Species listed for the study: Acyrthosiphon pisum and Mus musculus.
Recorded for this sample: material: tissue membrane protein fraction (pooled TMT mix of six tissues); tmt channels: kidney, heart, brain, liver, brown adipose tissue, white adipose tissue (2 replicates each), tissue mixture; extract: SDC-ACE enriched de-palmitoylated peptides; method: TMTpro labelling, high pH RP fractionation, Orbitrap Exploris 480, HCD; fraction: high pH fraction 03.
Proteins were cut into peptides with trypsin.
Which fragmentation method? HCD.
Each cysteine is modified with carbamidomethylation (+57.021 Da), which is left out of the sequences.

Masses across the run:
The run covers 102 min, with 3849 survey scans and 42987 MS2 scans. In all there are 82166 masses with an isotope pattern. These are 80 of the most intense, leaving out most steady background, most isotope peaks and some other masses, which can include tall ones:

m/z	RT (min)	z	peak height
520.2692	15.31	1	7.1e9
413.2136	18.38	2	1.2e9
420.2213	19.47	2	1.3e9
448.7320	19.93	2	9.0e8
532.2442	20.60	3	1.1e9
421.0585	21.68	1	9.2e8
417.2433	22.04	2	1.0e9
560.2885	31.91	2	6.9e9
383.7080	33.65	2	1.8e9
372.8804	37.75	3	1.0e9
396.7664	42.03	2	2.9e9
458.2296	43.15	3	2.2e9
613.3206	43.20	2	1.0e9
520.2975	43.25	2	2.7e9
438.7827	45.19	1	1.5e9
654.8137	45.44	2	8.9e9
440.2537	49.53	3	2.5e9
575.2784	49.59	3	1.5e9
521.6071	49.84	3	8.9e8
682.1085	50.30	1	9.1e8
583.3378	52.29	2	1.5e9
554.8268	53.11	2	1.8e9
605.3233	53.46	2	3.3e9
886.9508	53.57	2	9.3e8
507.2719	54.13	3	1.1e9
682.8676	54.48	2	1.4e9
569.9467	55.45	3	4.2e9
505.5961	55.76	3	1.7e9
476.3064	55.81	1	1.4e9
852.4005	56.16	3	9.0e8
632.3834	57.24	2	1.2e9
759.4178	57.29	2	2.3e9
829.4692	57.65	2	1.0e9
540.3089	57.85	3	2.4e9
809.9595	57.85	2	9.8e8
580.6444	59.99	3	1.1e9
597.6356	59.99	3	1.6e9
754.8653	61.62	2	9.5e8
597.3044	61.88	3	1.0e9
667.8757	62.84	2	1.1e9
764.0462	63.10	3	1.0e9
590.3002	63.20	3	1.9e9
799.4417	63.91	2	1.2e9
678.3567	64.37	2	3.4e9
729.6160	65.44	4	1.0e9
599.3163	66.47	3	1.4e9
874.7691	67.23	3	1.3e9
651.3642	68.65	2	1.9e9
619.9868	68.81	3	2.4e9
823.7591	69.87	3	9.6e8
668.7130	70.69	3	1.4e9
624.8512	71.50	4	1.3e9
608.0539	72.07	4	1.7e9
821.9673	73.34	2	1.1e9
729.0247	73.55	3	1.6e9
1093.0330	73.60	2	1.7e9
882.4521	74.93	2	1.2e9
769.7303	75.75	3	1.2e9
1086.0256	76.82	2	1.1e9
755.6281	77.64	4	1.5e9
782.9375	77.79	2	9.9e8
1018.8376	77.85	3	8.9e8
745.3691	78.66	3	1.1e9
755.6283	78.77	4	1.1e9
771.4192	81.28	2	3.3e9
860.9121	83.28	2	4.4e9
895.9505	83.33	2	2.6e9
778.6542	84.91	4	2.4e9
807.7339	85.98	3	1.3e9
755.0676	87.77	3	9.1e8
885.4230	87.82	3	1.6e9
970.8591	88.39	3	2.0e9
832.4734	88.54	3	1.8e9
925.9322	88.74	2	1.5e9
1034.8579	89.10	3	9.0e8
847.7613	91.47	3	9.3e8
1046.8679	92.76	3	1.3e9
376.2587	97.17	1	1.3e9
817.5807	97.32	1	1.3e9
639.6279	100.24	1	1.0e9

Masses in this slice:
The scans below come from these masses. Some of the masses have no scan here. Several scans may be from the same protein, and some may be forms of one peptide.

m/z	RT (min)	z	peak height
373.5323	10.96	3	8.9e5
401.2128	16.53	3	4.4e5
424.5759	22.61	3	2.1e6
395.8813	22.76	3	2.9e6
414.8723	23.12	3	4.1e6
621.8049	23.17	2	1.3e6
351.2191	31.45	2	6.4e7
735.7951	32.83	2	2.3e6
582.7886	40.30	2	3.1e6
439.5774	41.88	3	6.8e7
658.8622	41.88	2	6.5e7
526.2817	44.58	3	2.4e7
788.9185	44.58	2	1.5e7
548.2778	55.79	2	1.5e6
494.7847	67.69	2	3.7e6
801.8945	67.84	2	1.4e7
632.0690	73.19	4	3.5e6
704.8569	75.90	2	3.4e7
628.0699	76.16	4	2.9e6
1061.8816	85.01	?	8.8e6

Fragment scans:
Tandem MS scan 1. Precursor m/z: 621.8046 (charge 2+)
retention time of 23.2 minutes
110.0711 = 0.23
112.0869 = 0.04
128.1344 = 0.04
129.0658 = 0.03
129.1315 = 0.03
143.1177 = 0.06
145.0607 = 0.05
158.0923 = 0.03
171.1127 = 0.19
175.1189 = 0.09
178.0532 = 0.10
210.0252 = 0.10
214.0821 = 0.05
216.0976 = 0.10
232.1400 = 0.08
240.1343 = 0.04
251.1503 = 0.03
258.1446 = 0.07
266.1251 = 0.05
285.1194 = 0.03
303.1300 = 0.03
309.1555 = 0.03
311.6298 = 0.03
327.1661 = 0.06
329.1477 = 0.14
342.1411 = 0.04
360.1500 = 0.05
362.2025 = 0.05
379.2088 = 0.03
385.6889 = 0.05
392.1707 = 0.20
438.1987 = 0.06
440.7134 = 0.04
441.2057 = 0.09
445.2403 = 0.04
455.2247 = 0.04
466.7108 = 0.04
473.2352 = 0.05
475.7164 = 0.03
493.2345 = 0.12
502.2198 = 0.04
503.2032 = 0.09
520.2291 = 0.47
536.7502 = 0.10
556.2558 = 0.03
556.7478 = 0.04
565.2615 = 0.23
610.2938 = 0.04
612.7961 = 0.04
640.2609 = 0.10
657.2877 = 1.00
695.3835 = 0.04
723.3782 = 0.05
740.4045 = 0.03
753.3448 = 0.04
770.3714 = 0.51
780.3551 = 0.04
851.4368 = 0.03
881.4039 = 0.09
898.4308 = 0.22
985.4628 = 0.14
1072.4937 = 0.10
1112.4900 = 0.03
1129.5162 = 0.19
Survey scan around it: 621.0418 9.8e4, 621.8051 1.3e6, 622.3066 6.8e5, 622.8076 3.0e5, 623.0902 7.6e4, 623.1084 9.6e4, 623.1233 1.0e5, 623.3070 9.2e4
Explained peaks: {"175.1189": "y1 +R", "232.1400": "y2 +G", "392.1707": "y3 +C", "520.2291": "y4 +Q", "657.2877": "y5 +H", "329.1477": "y5^2", "770.3714": "y6 +L", "385.6889": "y6^2", "898.4308": "y7 +Q", "985.4628": "y8 +S", "493.2345": "y8^2", "1072.4937": "y9 +S", "536.7502": "y9^2", "1129.5162": "y10 +G", "565.2615": "y10^2", "171.1127": "b2 +LG", "258.1446": "b3 +S", "473.2352": "b5 +SQ", "723.3782": "b7 +LH", "851.4368": "b8 +Q", "158.0923": "y1-17", "502.2198": "y4-18", "503.2032": "y4-17", "640.2609": "y5-17", "753.3448": "y6-17", "881.4039": "y7-17", "441.2057": "y7-17^2", "1112.4900": "y10-17", "556.2558": "y10-18^2", "556.7478": "y10-17^2", "240.1343": "b3-18", "327.1661": "b4-18", "455.2247": "b5-18", "143.1177": "a2", "445.2403": "a5", "695.3835": "a7", "612.7961": "precursor-18^2", "145.0607": "internal GS", "216.0976": "internal SQ", "251.1503": "internal LH", "266.1251": "internal HQ", "285.1194": "internal SSQ-18", "303.1300": "internal SSQ", "360.1500": "internal GSSQ", "379.2088": "internal QLH", "110.0711": "imm(H)", "112.0869": "imm(R-17)"}
Leading candidate: LGSSQLHQCGR - near certain, 99%

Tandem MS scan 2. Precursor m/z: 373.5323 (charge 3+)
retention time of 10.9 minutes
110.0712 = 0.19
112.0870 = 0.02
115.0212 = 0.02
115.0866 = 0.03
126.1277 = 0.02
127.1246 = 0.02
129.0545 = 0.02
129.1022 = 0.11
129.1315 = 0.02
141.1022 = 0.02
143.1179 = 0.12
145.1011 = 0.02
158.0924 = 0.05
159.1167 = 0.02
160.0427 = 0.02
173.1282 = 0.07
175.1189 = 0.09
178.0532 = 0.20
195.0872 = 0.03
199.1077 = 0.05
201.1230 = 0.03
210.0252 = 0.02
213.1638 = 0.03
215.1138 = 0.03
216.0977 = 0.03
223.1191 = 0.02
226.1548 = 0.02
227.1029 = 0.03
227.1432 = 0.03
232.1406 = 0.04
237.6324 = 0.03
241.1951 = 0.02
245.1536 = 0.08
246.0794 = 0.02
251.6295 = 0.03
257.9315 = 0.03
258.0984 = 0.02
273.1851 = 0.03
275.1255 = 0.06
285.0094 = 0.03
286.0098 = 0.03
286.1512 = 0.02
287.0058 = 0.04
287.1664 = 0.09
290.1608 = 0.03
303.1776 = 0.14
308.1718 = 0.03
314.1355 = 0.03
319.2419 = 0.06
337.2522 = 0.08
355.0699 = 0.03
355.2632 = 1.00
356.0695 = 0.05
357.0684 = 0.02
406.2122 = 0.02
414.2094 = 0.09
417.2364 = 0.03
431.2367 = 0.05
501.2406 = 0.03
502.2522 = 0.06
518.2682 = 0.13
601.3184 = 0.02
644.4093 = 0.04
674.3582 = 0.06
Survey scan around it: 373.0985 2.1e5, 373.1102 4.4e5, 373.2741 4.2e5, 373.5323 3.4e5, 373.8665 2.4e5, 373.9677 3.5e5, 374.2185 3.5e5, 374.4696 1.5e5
Explained peaks: {"175.1189": "y1 +R", "232.1406": "y2 +G", "303.1776": "y3 +A", "501.2406": "b5", "158.0924": "y1-17", "215.1138": "y2-17", "286.1512": "y3-17", "112.0870": "imm(R-17)"}
Leading candidate: LLGGCGVASAGR selected as M+1 - toss-up, 50% or something else - toss-up, 50%

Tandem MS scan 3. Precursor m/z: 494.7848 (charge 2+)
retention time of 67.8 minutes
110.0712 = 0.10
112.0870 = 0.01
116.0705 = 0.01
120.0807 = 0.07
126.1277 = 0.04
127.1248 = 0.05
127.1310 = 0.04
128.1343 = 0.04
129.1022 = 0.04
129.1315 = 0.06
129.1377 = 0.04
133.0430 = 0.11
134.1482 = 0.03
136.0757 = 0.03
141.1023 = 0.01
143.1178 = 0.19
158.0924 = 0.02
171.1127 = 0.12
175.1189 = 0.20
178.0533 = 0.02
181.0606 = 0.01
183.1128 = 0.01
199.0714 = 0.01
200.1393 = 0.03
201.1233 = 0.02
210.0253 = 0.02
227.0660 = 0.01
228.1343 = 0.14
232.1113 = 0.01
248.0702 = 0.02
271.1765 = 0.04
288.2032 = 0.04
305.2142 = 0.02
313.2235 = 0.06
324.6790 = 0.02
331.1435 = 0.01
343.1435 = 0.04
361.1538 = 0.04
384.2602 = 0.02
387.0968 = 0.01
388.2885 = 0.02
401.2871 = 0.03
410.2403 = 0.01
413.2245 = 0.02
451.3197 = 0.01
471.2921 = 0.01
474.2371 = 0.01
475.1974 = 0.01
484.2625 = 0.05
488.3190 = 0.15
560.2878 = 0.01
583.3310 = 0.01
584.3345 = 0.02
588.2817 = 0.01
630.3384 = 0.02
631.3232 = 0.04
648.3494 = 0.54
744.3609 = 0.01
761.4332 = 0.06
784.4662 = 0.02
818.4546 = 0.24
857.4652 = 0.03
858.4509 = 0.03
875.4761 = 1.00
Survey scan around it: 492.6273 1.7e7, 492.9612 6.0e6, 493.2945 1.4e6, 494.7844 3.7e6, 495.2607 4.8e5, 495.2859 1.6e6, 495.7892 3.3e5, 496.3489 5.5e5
Explained peaks: {"175.1189": "y1 +R", "288.2032": "y2 +L", "401.2871": "y3 +L", "488.3190": "y4 +S", "648.3494": "y5 +C", "324.6790": "y5^2", "761.4332": "y6 +I", "818.4546": "y7 +G", "875.4761": "y8 +G", "171.1127": "b2 +IG", "228.1343": "b3 +G", "588.2817": "b6 +ICS", "158.0924": "y1-17", "271.1765": "y2-17", "384.2602": "y3-17", "471.2921": "y4-17", "630.3384": "y5-18", "631.3232": "y5-17", "857.4652": "y8-18", "858.4509": "y8-17", "143.1178": "a2", "200.1393": "a3", "560.2878": "a6", "183.1128": "internal SL-18", "201.1233": "internal SL", "248.0702": "internal CS", "331.1435": "internal GIC", "343.1435": "internal ICS-18", "361.1538": "internal ICS", "474.2371": "internal ICSL", "112.0870": "imm(R-17)", "133.0430": "imm(C(cam))"}
Leading candidate: IGGICSLLR - near certain, 99%

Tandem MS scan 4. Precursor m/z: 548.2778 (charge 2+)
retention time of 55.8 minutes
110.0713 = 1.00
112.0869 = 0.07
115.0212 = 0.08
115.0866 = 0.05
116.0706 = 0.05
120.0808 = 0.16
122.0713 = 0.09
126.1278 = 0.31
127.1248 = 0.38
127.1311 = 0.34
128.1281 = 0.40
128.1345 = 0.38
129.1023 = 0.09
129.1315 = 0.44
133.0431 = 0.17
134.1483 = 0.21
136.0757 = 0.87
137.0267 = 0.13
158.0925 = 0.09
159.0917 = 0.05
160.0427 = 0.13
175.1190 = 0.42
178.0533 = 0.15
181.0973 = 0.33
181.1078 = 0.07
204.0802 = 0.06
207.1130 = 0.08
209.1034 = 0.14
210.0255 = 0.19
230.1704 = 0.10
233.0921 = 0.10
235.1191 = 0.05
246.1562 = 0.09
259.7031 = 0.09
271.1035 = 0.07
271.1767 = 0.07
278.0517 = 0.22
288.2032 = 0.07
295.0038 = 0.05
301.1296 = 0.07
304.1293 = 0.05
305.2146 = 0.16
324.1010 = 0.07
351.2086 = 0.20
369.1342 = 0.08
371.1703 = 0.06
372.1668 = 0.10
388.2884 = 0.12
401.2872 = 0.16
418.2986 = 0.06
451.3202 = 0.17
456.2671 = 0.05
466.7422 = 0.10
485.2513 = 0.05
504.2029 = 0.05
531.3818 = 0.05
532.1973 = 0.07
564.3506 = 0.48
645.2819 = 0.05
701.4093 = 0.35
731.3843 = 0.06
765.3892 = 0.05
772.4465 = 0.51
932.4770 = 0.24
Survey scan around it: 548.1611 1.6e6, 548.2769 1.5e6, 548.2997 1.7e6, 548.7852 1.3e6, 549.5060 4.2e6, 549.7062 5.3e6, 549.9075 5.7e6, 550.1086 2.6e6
Explained peaks: {"175.1190": "y1 +R", "288.2032": "y2 +I", "401.2872": "y3 +L", "564.3506": "y4 +Y", "701.4093": "y5 +H", "351.2086": "y5^2", "772.4465": "y6 +A", "932.4770": "y7 +C", "466.7422": "y7^2", "324.1010": "b2 +YC", "532.1973": "b4 +AH", "158.0925": "y1-17", "271.1767": "y2-17", "504.2029": "a4", "181.1078": "internal AH-28", "209.1034": "internal AH", "301.1296": "internal HY", "369.1342": "internal CAH", "372.1668": "internal AHY", "485.2513": "internal AHYL", "110.0713": "imm(H)", "112.0869": "imm(R-17)", "133.0431": "imm(C(cam))", "136.0757": "imm(Y)"}
Leading candidate: YCAHYLIR - very likely, 90%

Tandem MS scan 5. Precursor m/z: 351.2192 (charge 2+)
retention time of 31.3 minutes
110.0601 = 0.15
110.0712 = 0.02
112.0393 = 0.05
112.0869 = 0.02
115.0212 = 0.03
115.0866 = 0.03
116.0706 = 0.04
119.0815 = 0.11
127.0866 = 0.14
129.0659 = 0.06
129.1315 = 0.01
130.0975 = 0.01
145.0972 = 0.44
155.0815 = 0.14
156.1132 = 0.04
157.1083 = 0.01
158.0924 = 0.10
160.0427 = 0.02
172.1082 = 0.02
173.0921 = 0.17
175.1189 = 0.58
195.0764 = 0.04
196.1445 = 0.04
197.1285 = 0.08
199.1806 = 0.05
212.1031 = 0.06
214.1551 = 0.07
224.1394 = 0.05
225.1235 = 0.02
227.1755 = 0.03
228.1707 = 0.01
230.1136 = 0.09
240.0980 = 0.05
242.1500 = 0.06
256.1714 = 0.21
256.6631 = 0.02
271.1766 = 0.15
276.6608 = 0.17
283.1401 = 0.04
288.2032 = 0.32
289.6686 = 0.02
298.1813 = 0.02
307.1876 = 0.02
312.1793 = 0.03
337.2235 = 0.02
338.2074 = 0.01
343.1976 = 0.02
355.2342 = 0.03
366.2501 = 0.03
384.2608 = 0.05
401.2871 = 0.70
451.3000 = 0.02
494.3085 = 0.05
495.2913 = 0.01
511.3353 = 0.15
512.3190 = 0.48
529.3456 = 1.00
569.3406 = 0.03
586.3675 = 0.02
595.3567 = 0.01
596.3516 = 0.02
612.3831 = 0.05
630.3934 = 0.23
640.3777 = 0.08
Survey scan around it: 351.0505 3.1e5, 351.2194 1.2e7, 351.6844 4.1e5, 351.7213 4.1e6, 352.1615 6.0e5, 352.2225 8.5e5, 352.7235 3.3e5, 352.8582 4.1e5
Explained peaks: nothing assigned
Leading candidate: none found

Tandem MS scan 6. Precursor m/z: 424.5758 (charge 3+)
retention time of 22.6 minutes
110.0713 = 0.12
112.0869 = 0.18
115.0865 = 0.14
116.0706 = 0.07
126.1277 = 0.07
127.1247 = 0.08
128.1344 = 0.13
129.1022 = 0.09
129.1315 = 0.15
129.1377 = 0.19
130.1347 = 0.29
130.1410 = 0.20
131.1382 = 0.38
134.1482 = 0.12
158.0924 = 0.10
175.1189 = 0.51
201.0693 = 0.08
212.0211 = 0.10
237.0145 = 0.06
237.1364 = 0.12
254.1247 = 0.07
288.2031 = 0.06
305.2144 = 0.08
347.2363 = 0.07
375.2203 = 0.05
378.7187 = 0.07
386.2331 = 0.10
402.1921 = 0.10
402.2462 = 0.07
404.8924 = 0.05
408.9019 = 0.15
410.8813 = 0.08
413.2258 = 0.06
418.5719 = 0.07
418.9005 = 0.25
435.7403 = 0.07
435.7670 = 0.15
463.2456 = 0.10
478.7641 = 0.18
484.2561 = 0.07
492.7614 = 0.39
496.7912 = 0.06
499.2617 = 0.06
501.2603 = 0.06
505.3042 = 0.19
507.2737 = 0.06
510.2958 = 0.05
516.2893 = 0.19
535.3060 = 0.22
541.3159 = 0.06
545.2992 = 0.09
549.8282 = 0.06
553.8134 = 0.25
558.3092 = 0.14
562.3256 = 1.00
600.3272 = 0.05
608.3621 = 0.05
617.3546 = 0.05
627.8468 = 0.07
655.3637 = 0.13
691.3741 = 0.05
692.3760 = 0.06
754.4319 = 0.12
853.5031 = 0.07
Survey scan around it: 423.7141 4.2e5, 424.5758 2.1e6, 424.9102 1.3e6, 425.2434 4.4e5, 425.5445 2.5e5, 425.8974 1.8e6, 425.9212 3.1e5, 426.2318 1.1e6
Explained peaks: {"175.1189": "y1 +R", "288.2031": "y2 +L", "402.2462": "y3 +N", "516.2893": "y4 +N", "386.2331": "y6^2 +VR", "435.7670": "y7^2 +V", "402.1921": "b3 +MNR", "501.2603": "b4 +V", "600.3272": "b5 +V", "378.7187": "b6^2 +R", "435.7403": "b7^2 +N", "492.7614": "b8^2 +N", "158.0924": "y1-17", "499.2617": "y4-17", "655.3637": "y5-17", "754.4319": "y6-17", "853.5031": "y7-17", "505.3042": "y8-17^2", "562.3256": "y9-17^2", "418.5719": "precursor-18^3", "418.9005": "precursor-17^3", "112.0869": "imm(R-17)"}
Leading candidate: MNRVVRNNLR - near certain, 99%

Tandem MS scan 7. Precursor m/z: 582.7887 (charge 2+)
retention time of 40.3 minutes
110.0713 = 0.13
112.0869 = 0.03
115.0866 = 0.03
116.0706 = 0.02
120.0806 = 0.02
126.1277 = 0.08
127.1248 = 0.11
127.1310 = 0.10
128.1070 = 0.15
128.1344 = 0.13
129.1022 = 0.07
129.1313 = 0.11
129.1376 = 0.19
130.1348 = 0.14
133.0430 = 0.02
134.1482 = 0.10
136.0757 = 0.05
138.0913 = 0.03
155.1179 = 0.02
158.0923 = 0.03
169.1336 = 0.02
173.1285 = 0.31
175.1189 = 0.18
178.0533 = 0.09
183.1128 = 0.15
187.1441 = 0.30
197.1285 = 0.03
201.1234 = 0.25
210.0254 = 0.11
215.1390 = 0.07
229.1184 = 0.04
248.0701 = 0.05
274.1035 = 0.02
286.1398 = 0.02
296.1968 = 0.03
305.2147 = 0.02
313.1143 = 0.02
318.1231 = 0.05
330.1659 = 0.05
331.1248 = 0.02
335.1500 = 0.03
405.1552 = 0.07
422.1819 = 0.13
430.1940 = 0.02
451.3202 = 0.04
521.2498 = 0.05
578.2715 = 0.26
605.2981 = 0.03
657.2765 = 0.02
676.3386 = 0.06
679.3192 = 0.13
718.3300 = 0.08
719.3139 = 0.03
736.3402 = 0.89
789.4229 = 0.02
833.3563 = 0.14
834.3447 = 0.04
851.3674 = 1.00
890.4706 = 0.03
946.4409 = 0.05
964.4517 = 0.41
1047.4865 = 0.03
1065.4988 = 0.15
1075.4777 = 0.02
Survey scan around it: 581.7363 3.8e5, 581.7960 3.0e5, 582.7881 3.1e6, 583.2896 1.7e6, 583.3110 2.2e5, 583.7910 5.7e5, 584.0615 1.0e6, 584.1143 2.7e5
Explained peaks: {"175.1189": "y1 +R", "335.1500": "y2 +C", "422.1819": "y3 +S", "521.2498": "y4 +V", "578.2715": "y5 +G", "679.3192": "y6 +T", "736.3402": "y7 +G", "851.3674": "y8 +D", "964.4517": "y9 +I", "1065.4988": "y10 +T", "201.1234": "b2 +VT", "158.0923": "y1-17", "318.1231": "y2-17", "405.1552": "y3-17", "718.3300": "y7-18", "719.3139": "y7-17", "833.3563": "y8-18", "834.3447": "y8-17", "946.4409": "y9-18", "1047.4865": "y10-18", "183.1128": "b2-18", "296.1968": "b3-18", "173.1285": "a2", "187.1441": "internal TI-28", "197.1285": "internal TI-18", "215.1390": "internal TI", "229.1184": "internal ID", "248.0701": "internal SC", "274.1035": "internal DGT", "286.1398": "internal IDG", "330.1659": "internal TID", "331.1248": "internal DGTG", "112.0869": "imm(R-17)", "133.0430": "imm(C(cam))"}
Leading candidate: VTIDGTGVSCR - near certain, 99%

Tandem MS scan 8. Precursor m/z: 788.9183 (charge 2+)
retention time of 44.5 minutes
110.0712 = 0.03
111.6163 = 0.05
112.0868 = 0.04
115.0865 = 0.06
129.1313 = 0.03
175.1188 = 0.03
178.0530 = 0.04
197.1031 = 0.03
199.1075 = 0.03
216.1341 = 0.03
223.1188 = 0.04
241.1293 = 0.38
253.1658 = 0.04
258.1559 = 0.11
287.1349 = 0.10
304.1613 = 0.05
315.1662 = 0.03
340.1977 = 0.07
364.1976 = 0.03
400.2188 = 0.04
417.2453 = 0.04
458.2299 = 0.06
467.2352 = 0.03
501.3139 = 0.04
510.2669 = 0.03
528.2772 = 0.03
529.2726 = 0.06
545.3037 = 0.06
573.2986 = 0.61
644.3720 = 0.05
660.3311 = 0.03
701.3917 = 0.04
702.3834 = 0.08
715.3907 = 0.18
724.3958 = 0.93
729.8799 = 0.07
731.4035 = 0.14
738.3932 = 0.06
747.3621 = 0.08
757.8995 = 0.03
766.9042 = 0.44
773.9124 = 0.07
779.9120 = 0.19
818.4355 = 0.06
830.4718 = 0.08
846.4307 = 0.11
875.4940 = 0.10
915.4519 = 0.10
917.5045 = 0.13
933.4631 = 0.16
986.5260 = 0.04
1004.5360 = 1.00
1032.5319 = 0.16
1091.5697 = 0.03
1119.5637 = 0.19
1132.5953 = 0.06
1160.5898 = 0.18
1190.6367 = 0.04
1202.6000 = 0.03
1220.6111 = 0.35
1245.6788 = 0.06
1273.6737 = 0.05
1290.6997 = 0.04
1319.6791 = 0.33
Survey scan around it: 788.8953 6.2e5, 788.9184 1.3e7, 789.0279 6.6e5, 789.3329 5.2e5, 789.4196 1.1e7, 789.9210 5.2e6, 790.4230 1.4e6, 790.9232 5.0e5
Explained peaks: {"304.1613": "y2 +RE", "417.2453": "y3 +L", "545.3037": "y4 +Q", "644.3720": "y5 +V", "731.4035": "y6 +S", "830.4718": "y7 +V", "917.5045": "y8 +S", "1004.5360": "y9 +S", "1119.5637": "y10 +D", "1220.6111": "y11 +T", "1319.6791": "y12 +V", "738.3932": "y13^2 +R", "258.1559": "b2 +TR", "573.2986": "b5 +VTD", "660.3311": "b6 +S", "747.3621": "b7 +S", "846.4307": "b8 +V", "933.4631": "b9 +S", "467.2352": "b9^2", "1032.5319": "b10 +V", "1160.5898": "b11 +Q", "1273.6737": "b12 +L", "715.3907": "b13^2 +R", "287.1349": "y2-17", "400.2188": "y3-17", "528.2772": "y4-17", "986.5260": "y9-18", "1202.6000": "y11-18", "729.8799": "y13-17^2", "241.1293": "b2-17", "340.1977": "b3-17", "915.4519": "b9-18", "458.2299": "b9-18^2", "818.4355": "a8", "1132.5953": "a11", "1245.6788": "a12", "779.9120": "precursor-18^2", "315.1662": "internal SVQ", "112.0868": "imm(R-17)"}
Leading candidate: TRVTDSSVSVQLRE - near certain, 99%

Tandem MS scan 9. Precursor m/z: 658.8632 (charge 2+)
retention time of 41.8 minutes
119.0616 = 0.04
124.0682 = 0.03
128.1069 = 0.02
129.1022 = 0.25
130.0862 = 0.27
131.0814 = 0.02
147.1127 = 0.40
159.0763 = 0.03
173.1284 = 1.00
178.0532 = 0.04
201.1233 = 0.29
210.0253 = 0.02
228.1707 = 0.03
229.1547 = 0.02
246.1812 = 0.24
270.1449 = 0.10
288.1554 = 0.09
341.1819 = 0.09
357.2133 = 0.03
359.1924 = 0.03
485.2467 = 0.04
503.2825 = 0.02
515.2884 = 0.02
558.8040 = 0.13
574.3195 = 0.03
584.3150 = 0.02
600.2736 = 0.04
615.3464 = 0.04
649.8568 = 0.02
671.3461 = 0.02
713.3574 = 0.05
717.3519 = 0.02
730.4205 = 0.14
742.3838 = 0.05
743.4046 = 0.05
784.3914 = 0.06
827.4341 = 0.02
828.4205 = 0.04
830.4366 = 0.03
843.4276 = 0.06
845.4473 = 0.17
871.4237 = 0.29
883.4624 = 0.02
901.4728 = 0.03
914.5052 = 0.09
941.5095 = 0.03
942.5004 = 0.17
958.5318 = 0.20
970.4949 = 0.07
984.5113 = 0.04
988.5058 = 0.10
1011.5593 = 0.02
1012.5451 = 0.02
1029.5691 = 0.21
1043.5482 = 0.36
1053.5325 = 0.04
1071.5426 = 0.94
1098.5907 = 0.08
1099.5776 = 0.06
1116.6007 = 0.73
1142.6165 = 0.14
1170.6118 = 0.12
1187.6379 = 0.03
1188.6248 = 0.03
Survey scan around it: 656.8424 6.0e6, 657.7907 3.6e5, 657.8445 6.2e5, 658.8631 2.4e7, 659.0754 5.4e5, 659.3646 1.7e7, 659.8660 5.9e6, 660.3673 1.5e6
Explained peaks: {"147.1127": "y1 +K", "246.1812": "y2 +V", "503.2825": "y5 +GAE", "574.3195": "y6 +A", "730.4205": "y7 +R", "845.4473": "y8 +D", "958.5318": "y9 +I", "1029.5691": "y10 +A", "515.2884": "y10^2", "1116.6007": "y11 +S", "558.8040": "y11^2", "615.3464": "y12^2 +L", "201.1233": "b2 +SL", "288.1554": "b3 +S", "359.1924": "b4 +A", "743.4046": "b7 +IDR", "942.5004": "b10 +AGA", "1071.5426": "b11 +E", "1170.6118": "b12 +V", "129.1022": "y1-18", "130.0862": "y1-17", "228.1707": "y2-18", "229.1547": "y2-17", "357.2133": "y3-18", "827.4341": "y8-18", "828.4205": "y8-17", "941.5095": "y9-17", "1011.5593": "y10-18", "1012.5451": "y10-17", "1098.5907": "y11-18", "1099.5776": "y11-17", "270.1449": "b3-18", "341.1819": "b4-18", "1053.5325": "b11-18", "173.1284": "a2", "914.5052": "a10", "1043.5482": "a11", "1142.6165": "a12", "649.8568": "precursor-18^2", "131.0814": "internal SA-28", "159.0763": "internal SA"}
Leading candidate: SLSAIDRAGAEVK - near certain, 99%

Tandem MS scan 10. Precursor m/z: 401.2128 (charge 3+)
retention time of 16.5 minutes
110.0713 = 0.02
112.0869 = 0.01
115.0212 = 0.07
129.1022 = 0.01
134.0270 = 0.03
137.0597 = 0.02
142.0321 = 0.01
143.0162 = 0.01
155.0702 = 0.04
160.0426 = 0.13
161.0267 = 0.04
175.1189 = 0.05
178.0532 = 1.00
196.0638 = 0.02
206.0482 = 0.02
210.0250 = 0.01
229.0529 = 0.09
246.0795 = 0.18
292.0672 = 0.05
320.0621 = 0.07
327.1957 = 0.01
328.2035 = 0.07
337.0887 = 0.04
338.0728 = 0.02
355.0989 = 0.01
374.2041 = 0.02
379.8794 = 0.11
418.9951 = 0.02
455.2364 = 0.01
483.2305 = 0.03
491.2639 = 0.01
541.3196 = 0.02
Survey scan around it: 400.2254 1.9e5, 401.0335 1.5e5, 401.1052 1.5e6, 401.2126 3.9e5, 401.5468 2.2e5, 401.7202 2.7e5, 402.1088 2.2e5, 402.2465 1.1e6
Explained peaks: {"175.1189": "y1 +R", "328.2035": "y6^2", "541.3196": "y5-17", "483.2305": "b4-64", "379.8794": "precursor-64^3", "112.0869": "imm(R-17)"}
Leading candidate: NRM[Oxidation]EPGGLRR - toss-up, 60% or something else - toss-up, 40%

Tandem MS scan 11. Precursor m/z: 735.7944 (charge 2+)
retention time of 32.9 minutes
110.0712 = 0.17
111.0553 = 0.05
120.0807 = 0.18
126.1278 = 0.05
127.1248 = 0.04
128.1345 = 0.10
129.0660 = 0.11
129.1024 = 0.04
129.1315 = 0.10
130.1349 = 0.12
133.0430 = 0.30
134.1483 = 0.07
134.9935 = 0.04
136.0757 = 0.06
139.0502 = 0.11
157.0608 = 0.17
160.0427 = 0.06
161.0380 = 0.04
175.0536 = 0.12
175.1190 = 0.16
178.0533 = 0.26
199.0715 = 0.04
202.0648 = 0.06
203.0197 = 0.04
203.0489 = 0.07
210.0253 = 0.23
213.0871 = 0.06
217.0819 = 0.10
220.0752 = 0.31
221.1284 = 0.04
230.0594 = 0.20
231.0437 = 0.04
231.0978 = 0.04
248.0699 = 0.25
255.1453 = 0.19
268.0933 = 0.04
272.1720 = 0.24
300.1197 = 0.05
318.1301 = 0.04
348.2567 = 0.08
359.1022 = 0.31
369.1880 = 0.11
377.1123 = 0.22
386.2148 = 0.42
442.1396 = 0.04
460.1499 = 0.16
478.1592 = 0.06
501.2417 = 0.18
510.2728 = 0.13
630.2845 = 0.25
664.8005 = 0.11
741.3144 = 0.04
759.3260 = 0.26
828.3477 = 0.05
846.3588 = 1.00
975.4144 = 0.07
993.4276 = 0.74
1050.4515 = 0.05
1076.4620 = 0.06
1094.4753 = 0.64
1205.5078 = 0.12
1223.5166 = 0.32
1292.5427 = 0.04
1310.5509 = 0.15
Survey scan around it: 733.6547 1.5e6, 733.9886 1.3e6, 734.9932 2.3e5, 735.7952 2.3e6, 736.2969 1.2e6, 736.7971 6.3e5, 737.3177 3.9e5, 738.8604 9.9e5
Explained peaks: {"175.1190": "y1 +R", "272.1720": "y2 +P", "386.2148": "y3 +N", "501.2417": "y4 +D", "630.2845": "y5 +E", "759.3260": "y6 +E", "846.3588": "y7 +S", "993.4276": "y8 +F", "1094.4753": "y9 +T", "1223.5166": "y10 +E", "1310.5509": "y11 +S", "248.0699": "b2 +CS", "377.1123": "b3 +E", "478.1592": "b4 +T", "255.1453": "y2-17", "369.1880": "y3-17", "741.3144": "y6-18", "828.3477": "y7-18", "975.4144": "y8-18", "1076.4620": "y9-18", "1205.5078": "y10-18", "1292.5427": "y11-18", "230.0594": "b2-18", "359.1022": "b3-18", "460.1499": "b4-18", "133.0430": "a1", "220.0752": "a2", "199.0715": "internal SE-18", "213.0871": "internal ET-18", "217.0819": "internal SE", "231.0978": "internal ET", "300.1197": "internal SET-18", "318.1301": "internal SET", "120.0807": "imm(F)"}
Leading candidate: CSETFSEEDNPR - near certain, 99%

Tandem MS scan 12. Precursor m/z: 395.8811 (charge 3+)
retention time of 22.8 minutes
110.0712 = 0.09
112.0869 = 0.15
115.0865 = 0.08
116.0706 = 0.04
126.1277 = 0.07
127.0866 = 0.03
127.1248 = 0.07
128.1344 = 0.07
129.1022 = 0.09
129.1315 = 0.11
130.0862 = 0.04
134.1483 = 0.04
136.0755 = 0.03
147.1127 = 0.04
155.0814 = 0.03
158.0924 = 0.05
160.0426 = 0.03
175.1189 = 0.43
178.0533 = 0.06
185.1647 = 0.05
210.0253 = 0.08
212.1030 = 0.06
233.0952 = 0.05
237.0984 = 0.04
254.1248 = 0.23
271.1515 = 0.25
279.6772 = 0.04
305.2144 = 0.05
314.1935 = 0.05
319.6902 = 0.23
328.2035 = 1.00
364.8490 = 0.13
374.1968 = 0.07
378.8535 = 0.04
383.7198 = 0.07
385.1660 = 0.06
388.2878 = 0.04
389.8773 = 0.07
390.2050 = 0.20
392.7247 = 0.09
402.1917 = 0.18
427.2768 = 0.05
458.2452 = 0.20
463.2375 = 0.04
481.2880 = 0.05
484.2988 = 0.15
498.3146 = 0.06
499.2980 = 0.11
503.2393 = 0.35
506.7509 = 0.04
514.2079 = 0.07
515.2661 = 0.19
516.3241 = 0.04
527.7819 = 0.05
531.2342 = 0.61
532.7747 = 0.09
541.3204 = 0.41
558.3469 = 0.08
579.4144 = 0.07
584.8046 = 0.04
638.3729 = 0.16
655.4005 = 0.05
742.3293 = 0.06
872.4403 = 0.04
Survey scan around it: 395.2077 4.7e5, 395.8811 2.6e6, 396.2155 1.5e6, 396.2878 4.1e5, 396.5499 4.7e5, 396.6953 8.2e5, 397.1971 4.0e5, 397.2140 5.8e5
Explained peaks: {"175.1189": "y1 +R", "558.3469": "y5", "279.6772": "y5^2", "655.4005": "y6 +P", "328.2035": "y6^2", "392.7247": "y7^2 +E", "458.2452": "y8^2 +M", "271.1515": "b2 +NR", "402.1917": "b3 +M", "531.2342": "b4 +E", "742.3293": "b7 +PGG", "158.0924": "y1-17", "314.1935": "y2-17", "427.2768": "y3-17", "484.2988": "y4-17", "541.3204": "y5-17", "638.3729": "y6-17", "319.6902": "y6-17^2", "383.7198": "y7-18^2", "527.7819": "y9-17^2", "254.1248": "b2-17", "385.1660": "b3-17", "514.2079": "b4-17", "374.1968": "a3", "503.2393": "a4", "389.8773": "precursor-18^3", "390.2050": "precursor-17^3", "127.0866": "internal PG-28", "155.0814": "internal PG", "212.1030": "internal PGG", "481.2880": "internal PGGLR", "112.0869": "imm(R-17)"}
Leading candidate: NRMEPGGLRR - near certain, 99%

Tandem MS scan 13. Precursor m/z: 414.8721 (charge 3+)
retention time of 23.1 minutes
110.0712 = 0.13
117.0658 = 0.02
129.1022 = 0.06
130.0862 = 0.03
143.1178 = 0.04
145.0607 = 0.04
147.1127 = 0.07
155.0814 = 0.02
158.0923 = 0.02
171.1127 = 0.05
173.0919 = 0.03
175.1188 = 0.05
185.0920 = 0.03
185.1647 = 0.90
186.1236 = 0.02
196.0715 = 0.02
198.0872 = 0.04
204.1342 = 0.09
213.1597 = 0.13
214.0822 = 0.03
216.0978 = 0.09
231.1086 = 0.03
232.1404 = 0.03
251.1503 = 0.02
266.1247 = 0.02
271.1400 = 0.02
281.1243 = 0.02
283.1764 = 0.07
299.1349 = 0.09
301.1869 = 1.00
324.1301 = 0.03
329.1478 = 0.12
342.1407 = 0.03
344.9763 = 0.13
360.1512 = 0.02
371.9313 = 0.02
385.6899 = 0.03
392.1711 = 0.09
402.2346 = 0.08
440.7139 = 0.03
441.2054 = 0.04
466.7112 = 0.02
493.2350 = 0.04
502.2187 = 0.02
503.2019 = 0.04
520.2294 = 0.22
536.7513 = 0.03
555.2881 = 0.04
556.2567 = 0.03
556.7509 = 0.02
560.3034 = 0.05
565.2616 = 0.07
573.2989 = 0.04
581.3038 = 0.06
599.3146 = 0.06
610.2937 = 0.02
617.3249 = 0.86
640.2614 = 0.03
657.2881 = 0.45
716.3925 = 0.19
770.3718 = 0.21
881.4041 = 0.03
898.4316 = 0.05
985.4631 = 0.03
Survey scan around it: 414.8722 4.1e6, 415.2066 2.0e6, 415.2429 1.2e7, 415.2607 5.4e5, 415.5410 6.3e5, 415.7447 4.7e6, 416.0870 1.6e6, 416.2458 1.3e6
The same neutral mass as scan 1, in a different charge state and at about the same time. Recurring here: scan 1's y5^2, y6, y6^2, y7, y8, y8^2, y9^2 and y10^2.
Explained peaks: {"175.1188": "y1 +R", "232.1404": "y2 +G", "392.1711": "y3 +C", "520.2294": "y4 +Q", "657.2881": "y5 +H", "329.1478": "y5^2", "770.3718": "y6 +L", "385.6899": "y6^2", "898.4316": "y7 +Q", "985.4631": "y8 +S", "493.2350": "y8^2", "536.7513": "y9^2 +S", "565.2616": "y10^2 +G", "171.1127": "b2 +LG", "158.0923": "y1-17", "502.2187": "y4-18", "503.2019": "y4-17", "640.2614": "y5-17", "881.4041": "y7-17", "441.2054": "y7-17^2", "556.2567": "y10-18^2", "556.7509": "y10-17^2", "143.1178": "a2", "360.1512": "internal GSSQ", "110.0712": "imm(H)"}
Leading candidate: LGSSQLHQCGR - near certain, 99%
Probable second peptide in the scan: LVGGTTPGK, charge 2, m/z 415.24; its peaks: y1 147.1127, y2 204.1342, b2 213.1597, y3 301.1869, y4 402.2346, y6 560.3034, y7 617.3249, y8 716.3925

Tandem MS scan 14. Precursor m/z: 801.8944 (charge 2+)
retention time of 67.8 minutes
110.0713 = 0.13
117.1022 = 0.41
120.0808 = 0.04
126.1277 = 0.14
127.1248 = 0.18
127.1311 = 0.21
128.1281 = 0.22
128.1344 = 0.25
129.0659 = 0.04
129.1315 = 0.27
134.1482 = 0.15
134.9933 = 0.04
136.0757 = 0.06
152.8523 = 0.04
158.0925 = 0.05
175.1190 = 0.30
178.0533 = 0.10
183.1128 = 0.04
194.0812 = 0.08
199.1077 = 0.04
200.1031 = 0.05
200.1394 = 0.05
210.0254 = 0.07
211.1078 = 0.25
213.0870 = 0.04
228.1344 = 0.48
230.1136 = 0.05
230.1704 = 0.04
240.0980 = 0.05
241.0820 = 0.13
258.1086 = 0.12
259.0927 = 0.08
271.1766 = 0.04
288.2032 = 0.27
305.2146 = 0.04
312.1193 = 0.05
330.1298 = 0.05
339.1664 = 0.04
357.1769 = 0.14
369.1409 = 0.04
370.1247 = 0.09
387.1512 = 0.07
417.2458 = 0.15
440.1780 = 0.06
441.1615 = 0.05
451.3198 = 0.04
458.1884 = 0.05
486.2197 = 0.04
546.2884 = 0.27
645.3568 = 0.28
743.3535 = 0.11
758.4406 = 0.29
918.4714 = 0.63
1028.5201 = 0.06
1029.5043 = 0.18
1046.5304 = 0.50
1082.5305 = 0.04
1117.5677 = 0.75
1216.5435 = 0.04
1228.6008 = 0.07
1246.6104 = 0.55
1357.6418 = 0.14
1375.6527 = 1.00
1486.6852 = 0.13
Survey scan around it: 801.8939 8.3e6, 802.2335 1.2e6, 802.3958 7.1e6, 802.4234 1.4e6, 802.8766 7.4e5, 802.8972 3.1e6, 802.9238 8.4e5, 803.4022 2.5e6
Explained peaks: {"175.1190": "y1 +R", "288.2032": "y2 +L", "417.2458": "y3 +E", "546.2884": "y4 +E", "645.3568": "y5 +V", "758.4406": "y6 +L", "918.4714": "y7 +C", "1046.5304": "y8 +Q", "1117.5677": "y9 +A", "1246.6104": "y10 +E", "1375.6527": "y11 +E", "228.1344": "b2 +VQ", "357.1769": "b3 +E", "486.2197": "b4 +E", "158.0925": "y1-17", "271.1766": "y2-17", "1028.5201": "y8-18", "1029.5043": "y8-17", "1228.6008": "y10-18", "1357.6418": "y11-18", "1486.6852": "y12-17", "743.3535": "y12-18^2", "211.1078": "b2-17", "339.1664": "b3-18", "200.1394": "a2", "200.1031": "internal AQ", "230.1136": "internal QE-28", "240.0980": "internal QE-18", "241.0820": "internal EE-18", "258.1086": "internal QE", "259.0927": "internal EE", "312.1193": "internal EEA-18", "330.1298": "internal EEA", "369.1409": "internal QEE-18", "387.1512": "internal QEE", "458.1884": "internal QEEA"}
Leading candidate: VQEEAQCLVEELR - near certain, 99%

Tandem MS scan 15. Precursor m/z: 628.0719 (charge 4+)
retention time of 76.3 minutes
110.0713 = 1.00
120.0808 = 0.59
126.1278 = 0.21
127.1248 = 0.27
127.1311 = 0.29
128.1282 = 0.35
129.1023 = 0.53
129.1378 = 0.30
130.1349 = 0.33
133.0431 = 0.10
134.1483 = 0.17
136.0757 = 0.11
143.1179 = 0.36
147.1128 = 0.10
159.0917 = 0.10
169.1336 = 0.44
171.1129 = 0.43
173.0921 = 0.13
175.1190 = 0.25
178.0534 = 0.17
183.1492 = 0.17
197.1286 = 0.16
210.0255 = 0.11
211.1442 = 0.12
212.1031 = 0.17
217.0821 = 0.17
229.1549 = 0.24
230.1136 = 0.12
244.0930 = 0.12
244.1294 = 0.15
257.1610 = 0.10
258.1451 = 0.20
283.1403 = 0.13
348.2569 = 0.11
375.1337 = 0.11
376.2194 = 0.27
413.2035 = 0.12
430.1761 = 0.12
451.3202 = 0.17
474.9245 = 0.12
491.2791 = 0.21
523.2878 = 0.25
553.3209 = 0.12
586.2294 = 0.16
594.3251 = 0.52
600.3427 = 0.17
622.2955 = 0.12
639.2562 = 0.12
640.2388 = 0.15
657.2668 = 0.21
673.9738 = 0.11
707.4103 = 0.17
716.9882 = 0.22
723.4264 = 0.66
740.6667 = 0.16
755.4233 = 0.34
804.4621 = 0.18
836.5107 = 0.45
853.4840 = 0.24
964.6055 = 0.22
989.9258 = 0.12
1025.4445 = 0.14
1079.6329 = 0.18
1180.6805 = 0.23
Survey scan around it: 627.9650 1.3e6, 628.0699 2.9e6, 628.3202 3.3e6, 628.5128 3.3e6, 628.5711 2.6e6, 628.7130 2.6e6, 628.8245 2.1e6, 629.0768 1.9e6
Explained peaks: {"175.1190": "y1 +R", "553.3209": "y4 +QHL", "723.4264": "y6 +GL", "836.5107": "y7 +L", "964.6055": "y8 +K", "1079.6329": "y9 +D", "1180.6805": "y10 +T", "755.4233": "y13^2 +SEL", "853.4840": "y15^2 +PV", "244.0930": "b2 +QD", "375.1337": "b3 +M", "586.2294": "b5 +PN", "657.2668": "b6 +A", "639.2562": "b6-18", "640.2388": "b6-17", "283.1403": "internal PNA", "413.2035": "internal PVSE", "430.1761": "internal PNAM[Oxidation]", "110.0713": "imm(H)"}
Leading candidate: QDMPNAM[Oxidation]PVSELTDKLGLQHLR - near certain, 99%

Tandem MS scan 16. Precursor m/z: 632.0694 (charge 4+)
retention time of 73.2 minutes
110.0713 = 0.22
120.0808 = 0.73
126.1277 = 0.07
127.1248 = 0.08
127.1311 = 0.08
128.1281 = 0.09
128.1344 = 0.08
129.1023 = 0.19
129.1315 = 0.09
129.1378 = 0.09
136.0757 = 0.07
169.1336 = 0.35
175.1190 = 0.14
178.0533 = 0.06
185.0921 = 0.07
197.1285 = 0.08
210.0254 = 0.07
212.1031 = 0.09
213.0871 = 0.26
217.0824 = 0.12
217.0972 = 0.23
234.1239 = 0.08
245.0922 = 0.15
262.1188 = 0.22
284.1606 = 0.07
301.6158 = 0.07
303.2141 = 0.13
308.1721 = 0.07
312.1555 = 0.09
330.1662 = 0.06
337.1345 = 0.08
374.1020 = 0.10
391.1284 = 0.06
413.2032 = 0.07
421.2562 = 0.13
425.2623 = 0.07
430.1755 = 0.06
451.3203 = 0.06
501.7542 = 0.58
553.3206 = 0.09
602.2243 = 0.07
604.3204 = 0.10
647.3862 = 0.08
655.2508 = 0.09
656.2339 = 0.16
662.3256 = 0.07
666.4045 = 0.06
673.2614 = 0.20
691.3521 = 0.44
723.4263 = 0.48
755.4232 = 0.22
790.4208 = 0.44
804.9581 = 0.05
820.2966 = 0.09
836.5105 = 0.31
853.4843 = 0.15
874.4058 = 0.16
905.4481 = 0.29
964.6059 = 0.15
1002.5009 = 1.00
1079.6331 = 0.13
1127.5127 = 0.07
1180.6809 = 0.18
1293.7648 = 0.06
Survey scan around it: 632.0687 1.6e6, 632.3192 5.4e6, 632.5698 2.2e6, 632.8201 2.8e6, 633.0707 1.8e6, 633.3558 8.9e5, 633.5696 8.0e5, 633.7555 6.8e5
Against scan 15, the neutral mass is about 15.99 Da heavier. The peaks in common include scan 15's y4, y6, y7, y8, y9, y10, y13^2 and y15^2. Shifted by that mass: that scan's b3 to 391.1284, b5 to 602.2243, b6 to 673.2614.
Explained peaks: {"175.1190": "y1 +R", "425.2623": "y3 +HL", "553.3206": "y4 +Q", "666.4045": "y5 +L", "723.4263": "y6 +G", "836.5105": "y7 +L", "964.6059": "y8 +K", "1079.6331": "y9 +D", "1180.6809": "y10 +T", "1293.7648": "y11 +L", "647.3862": "y11^2", "755.4232": "y13^2 +SE", "804.9581": "y14^2 +V", "853.4843": "y15^2 +P", "391.1284": "b3 +QDM[Oxidation]", "602.2243": "b5 +PN", "673.2614": "b6 +A", "820.2966": "b7 +M[Oxidation]", "374.1020": "b3-17", "655.2508": "b6-18", "656.2339": "b6-17", "284.1606": "internal PVS", "312.1555": "internal SEL-18", "330.1662": "internal SEL", "413.2032": "internal PVSE", "430.1755": "internal M[Oxidation]PNA", "110.0713": "imm(H)"}
Leading candidate: QDM[Oxidation]PNAM[Oxidation]PVSELTDKLGLQHLR - near certain, 99%

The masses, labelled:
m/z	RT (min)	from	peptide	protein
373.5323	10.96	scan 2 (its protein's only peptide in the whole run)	LLGGCGVASAGR selected as M+1 (uncertain)	Tns2, if the peptide is right (rests on one peptide)
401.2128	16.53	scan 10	NRM[Oxidation]EPGGLRR (uncertain)	Nccrp1, if the peptide is right
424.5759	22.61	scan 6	MNRVVRNNLR	Vcp
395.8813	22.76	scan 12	NRMEPGGLRR	Nccrp1
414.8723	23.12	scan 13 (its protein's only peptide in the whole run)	LGSSQLHQCGR	Slc22a3 (rests on one peptide)
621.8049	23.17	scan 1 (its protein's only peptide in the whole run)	LGSSQLHQCGR	Slc22a3 (rests on one peptide)
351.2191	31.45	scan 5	unknown	-
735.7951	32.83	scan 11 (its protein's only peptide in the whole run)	CSETFSEEDNPR	Herc6 (rests on one peptide)
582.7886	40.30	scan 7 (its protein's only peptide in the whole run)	VTIDGTGVSCR	Tns2 (rests on one peptide)
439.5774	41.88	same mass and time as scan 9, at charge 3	SLSAIDRAGAEVK	Aifm1
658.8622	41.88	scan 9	SLSAIDRAGAEVK	Aifm1
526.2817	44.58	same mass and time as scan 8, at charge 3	TRVTDSSVSVQLRE	Nccrp1
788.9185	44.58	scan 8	TRVTDSSVSVQLRE	Nccrp1
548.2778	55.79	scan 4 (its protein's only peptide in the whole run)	YCAHYLIR	Ndufb7 (rests on one peptide)
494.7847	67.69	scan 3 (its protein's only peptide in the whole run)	IGGICSLLR	Adam22 (rests on one peptide)
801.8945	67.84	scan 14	VQEEAQCLVEELR	Cyp2c29 (or a close relative)
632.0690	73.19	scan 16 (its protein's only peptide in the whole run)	QDM[Oxidation]PNAM[Oxidation]PVSELTDKLGLQHLR	Arf5 (rests on one peptide)
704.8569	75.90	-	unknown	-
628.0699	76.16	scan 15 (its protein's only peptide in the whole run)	QDMPNAM[Oxidation]PVSELTDKLGLQHLR	Arf5 (rests on one peptide)
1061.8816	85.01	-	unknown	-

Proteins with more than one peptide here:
- Scans 8 and 12: 2 peptides of F-box only protein 50 (Nccrp1, G3X9C2). These scans cover residues 243-266 of its 266 residues. Scan 10 may belong here too.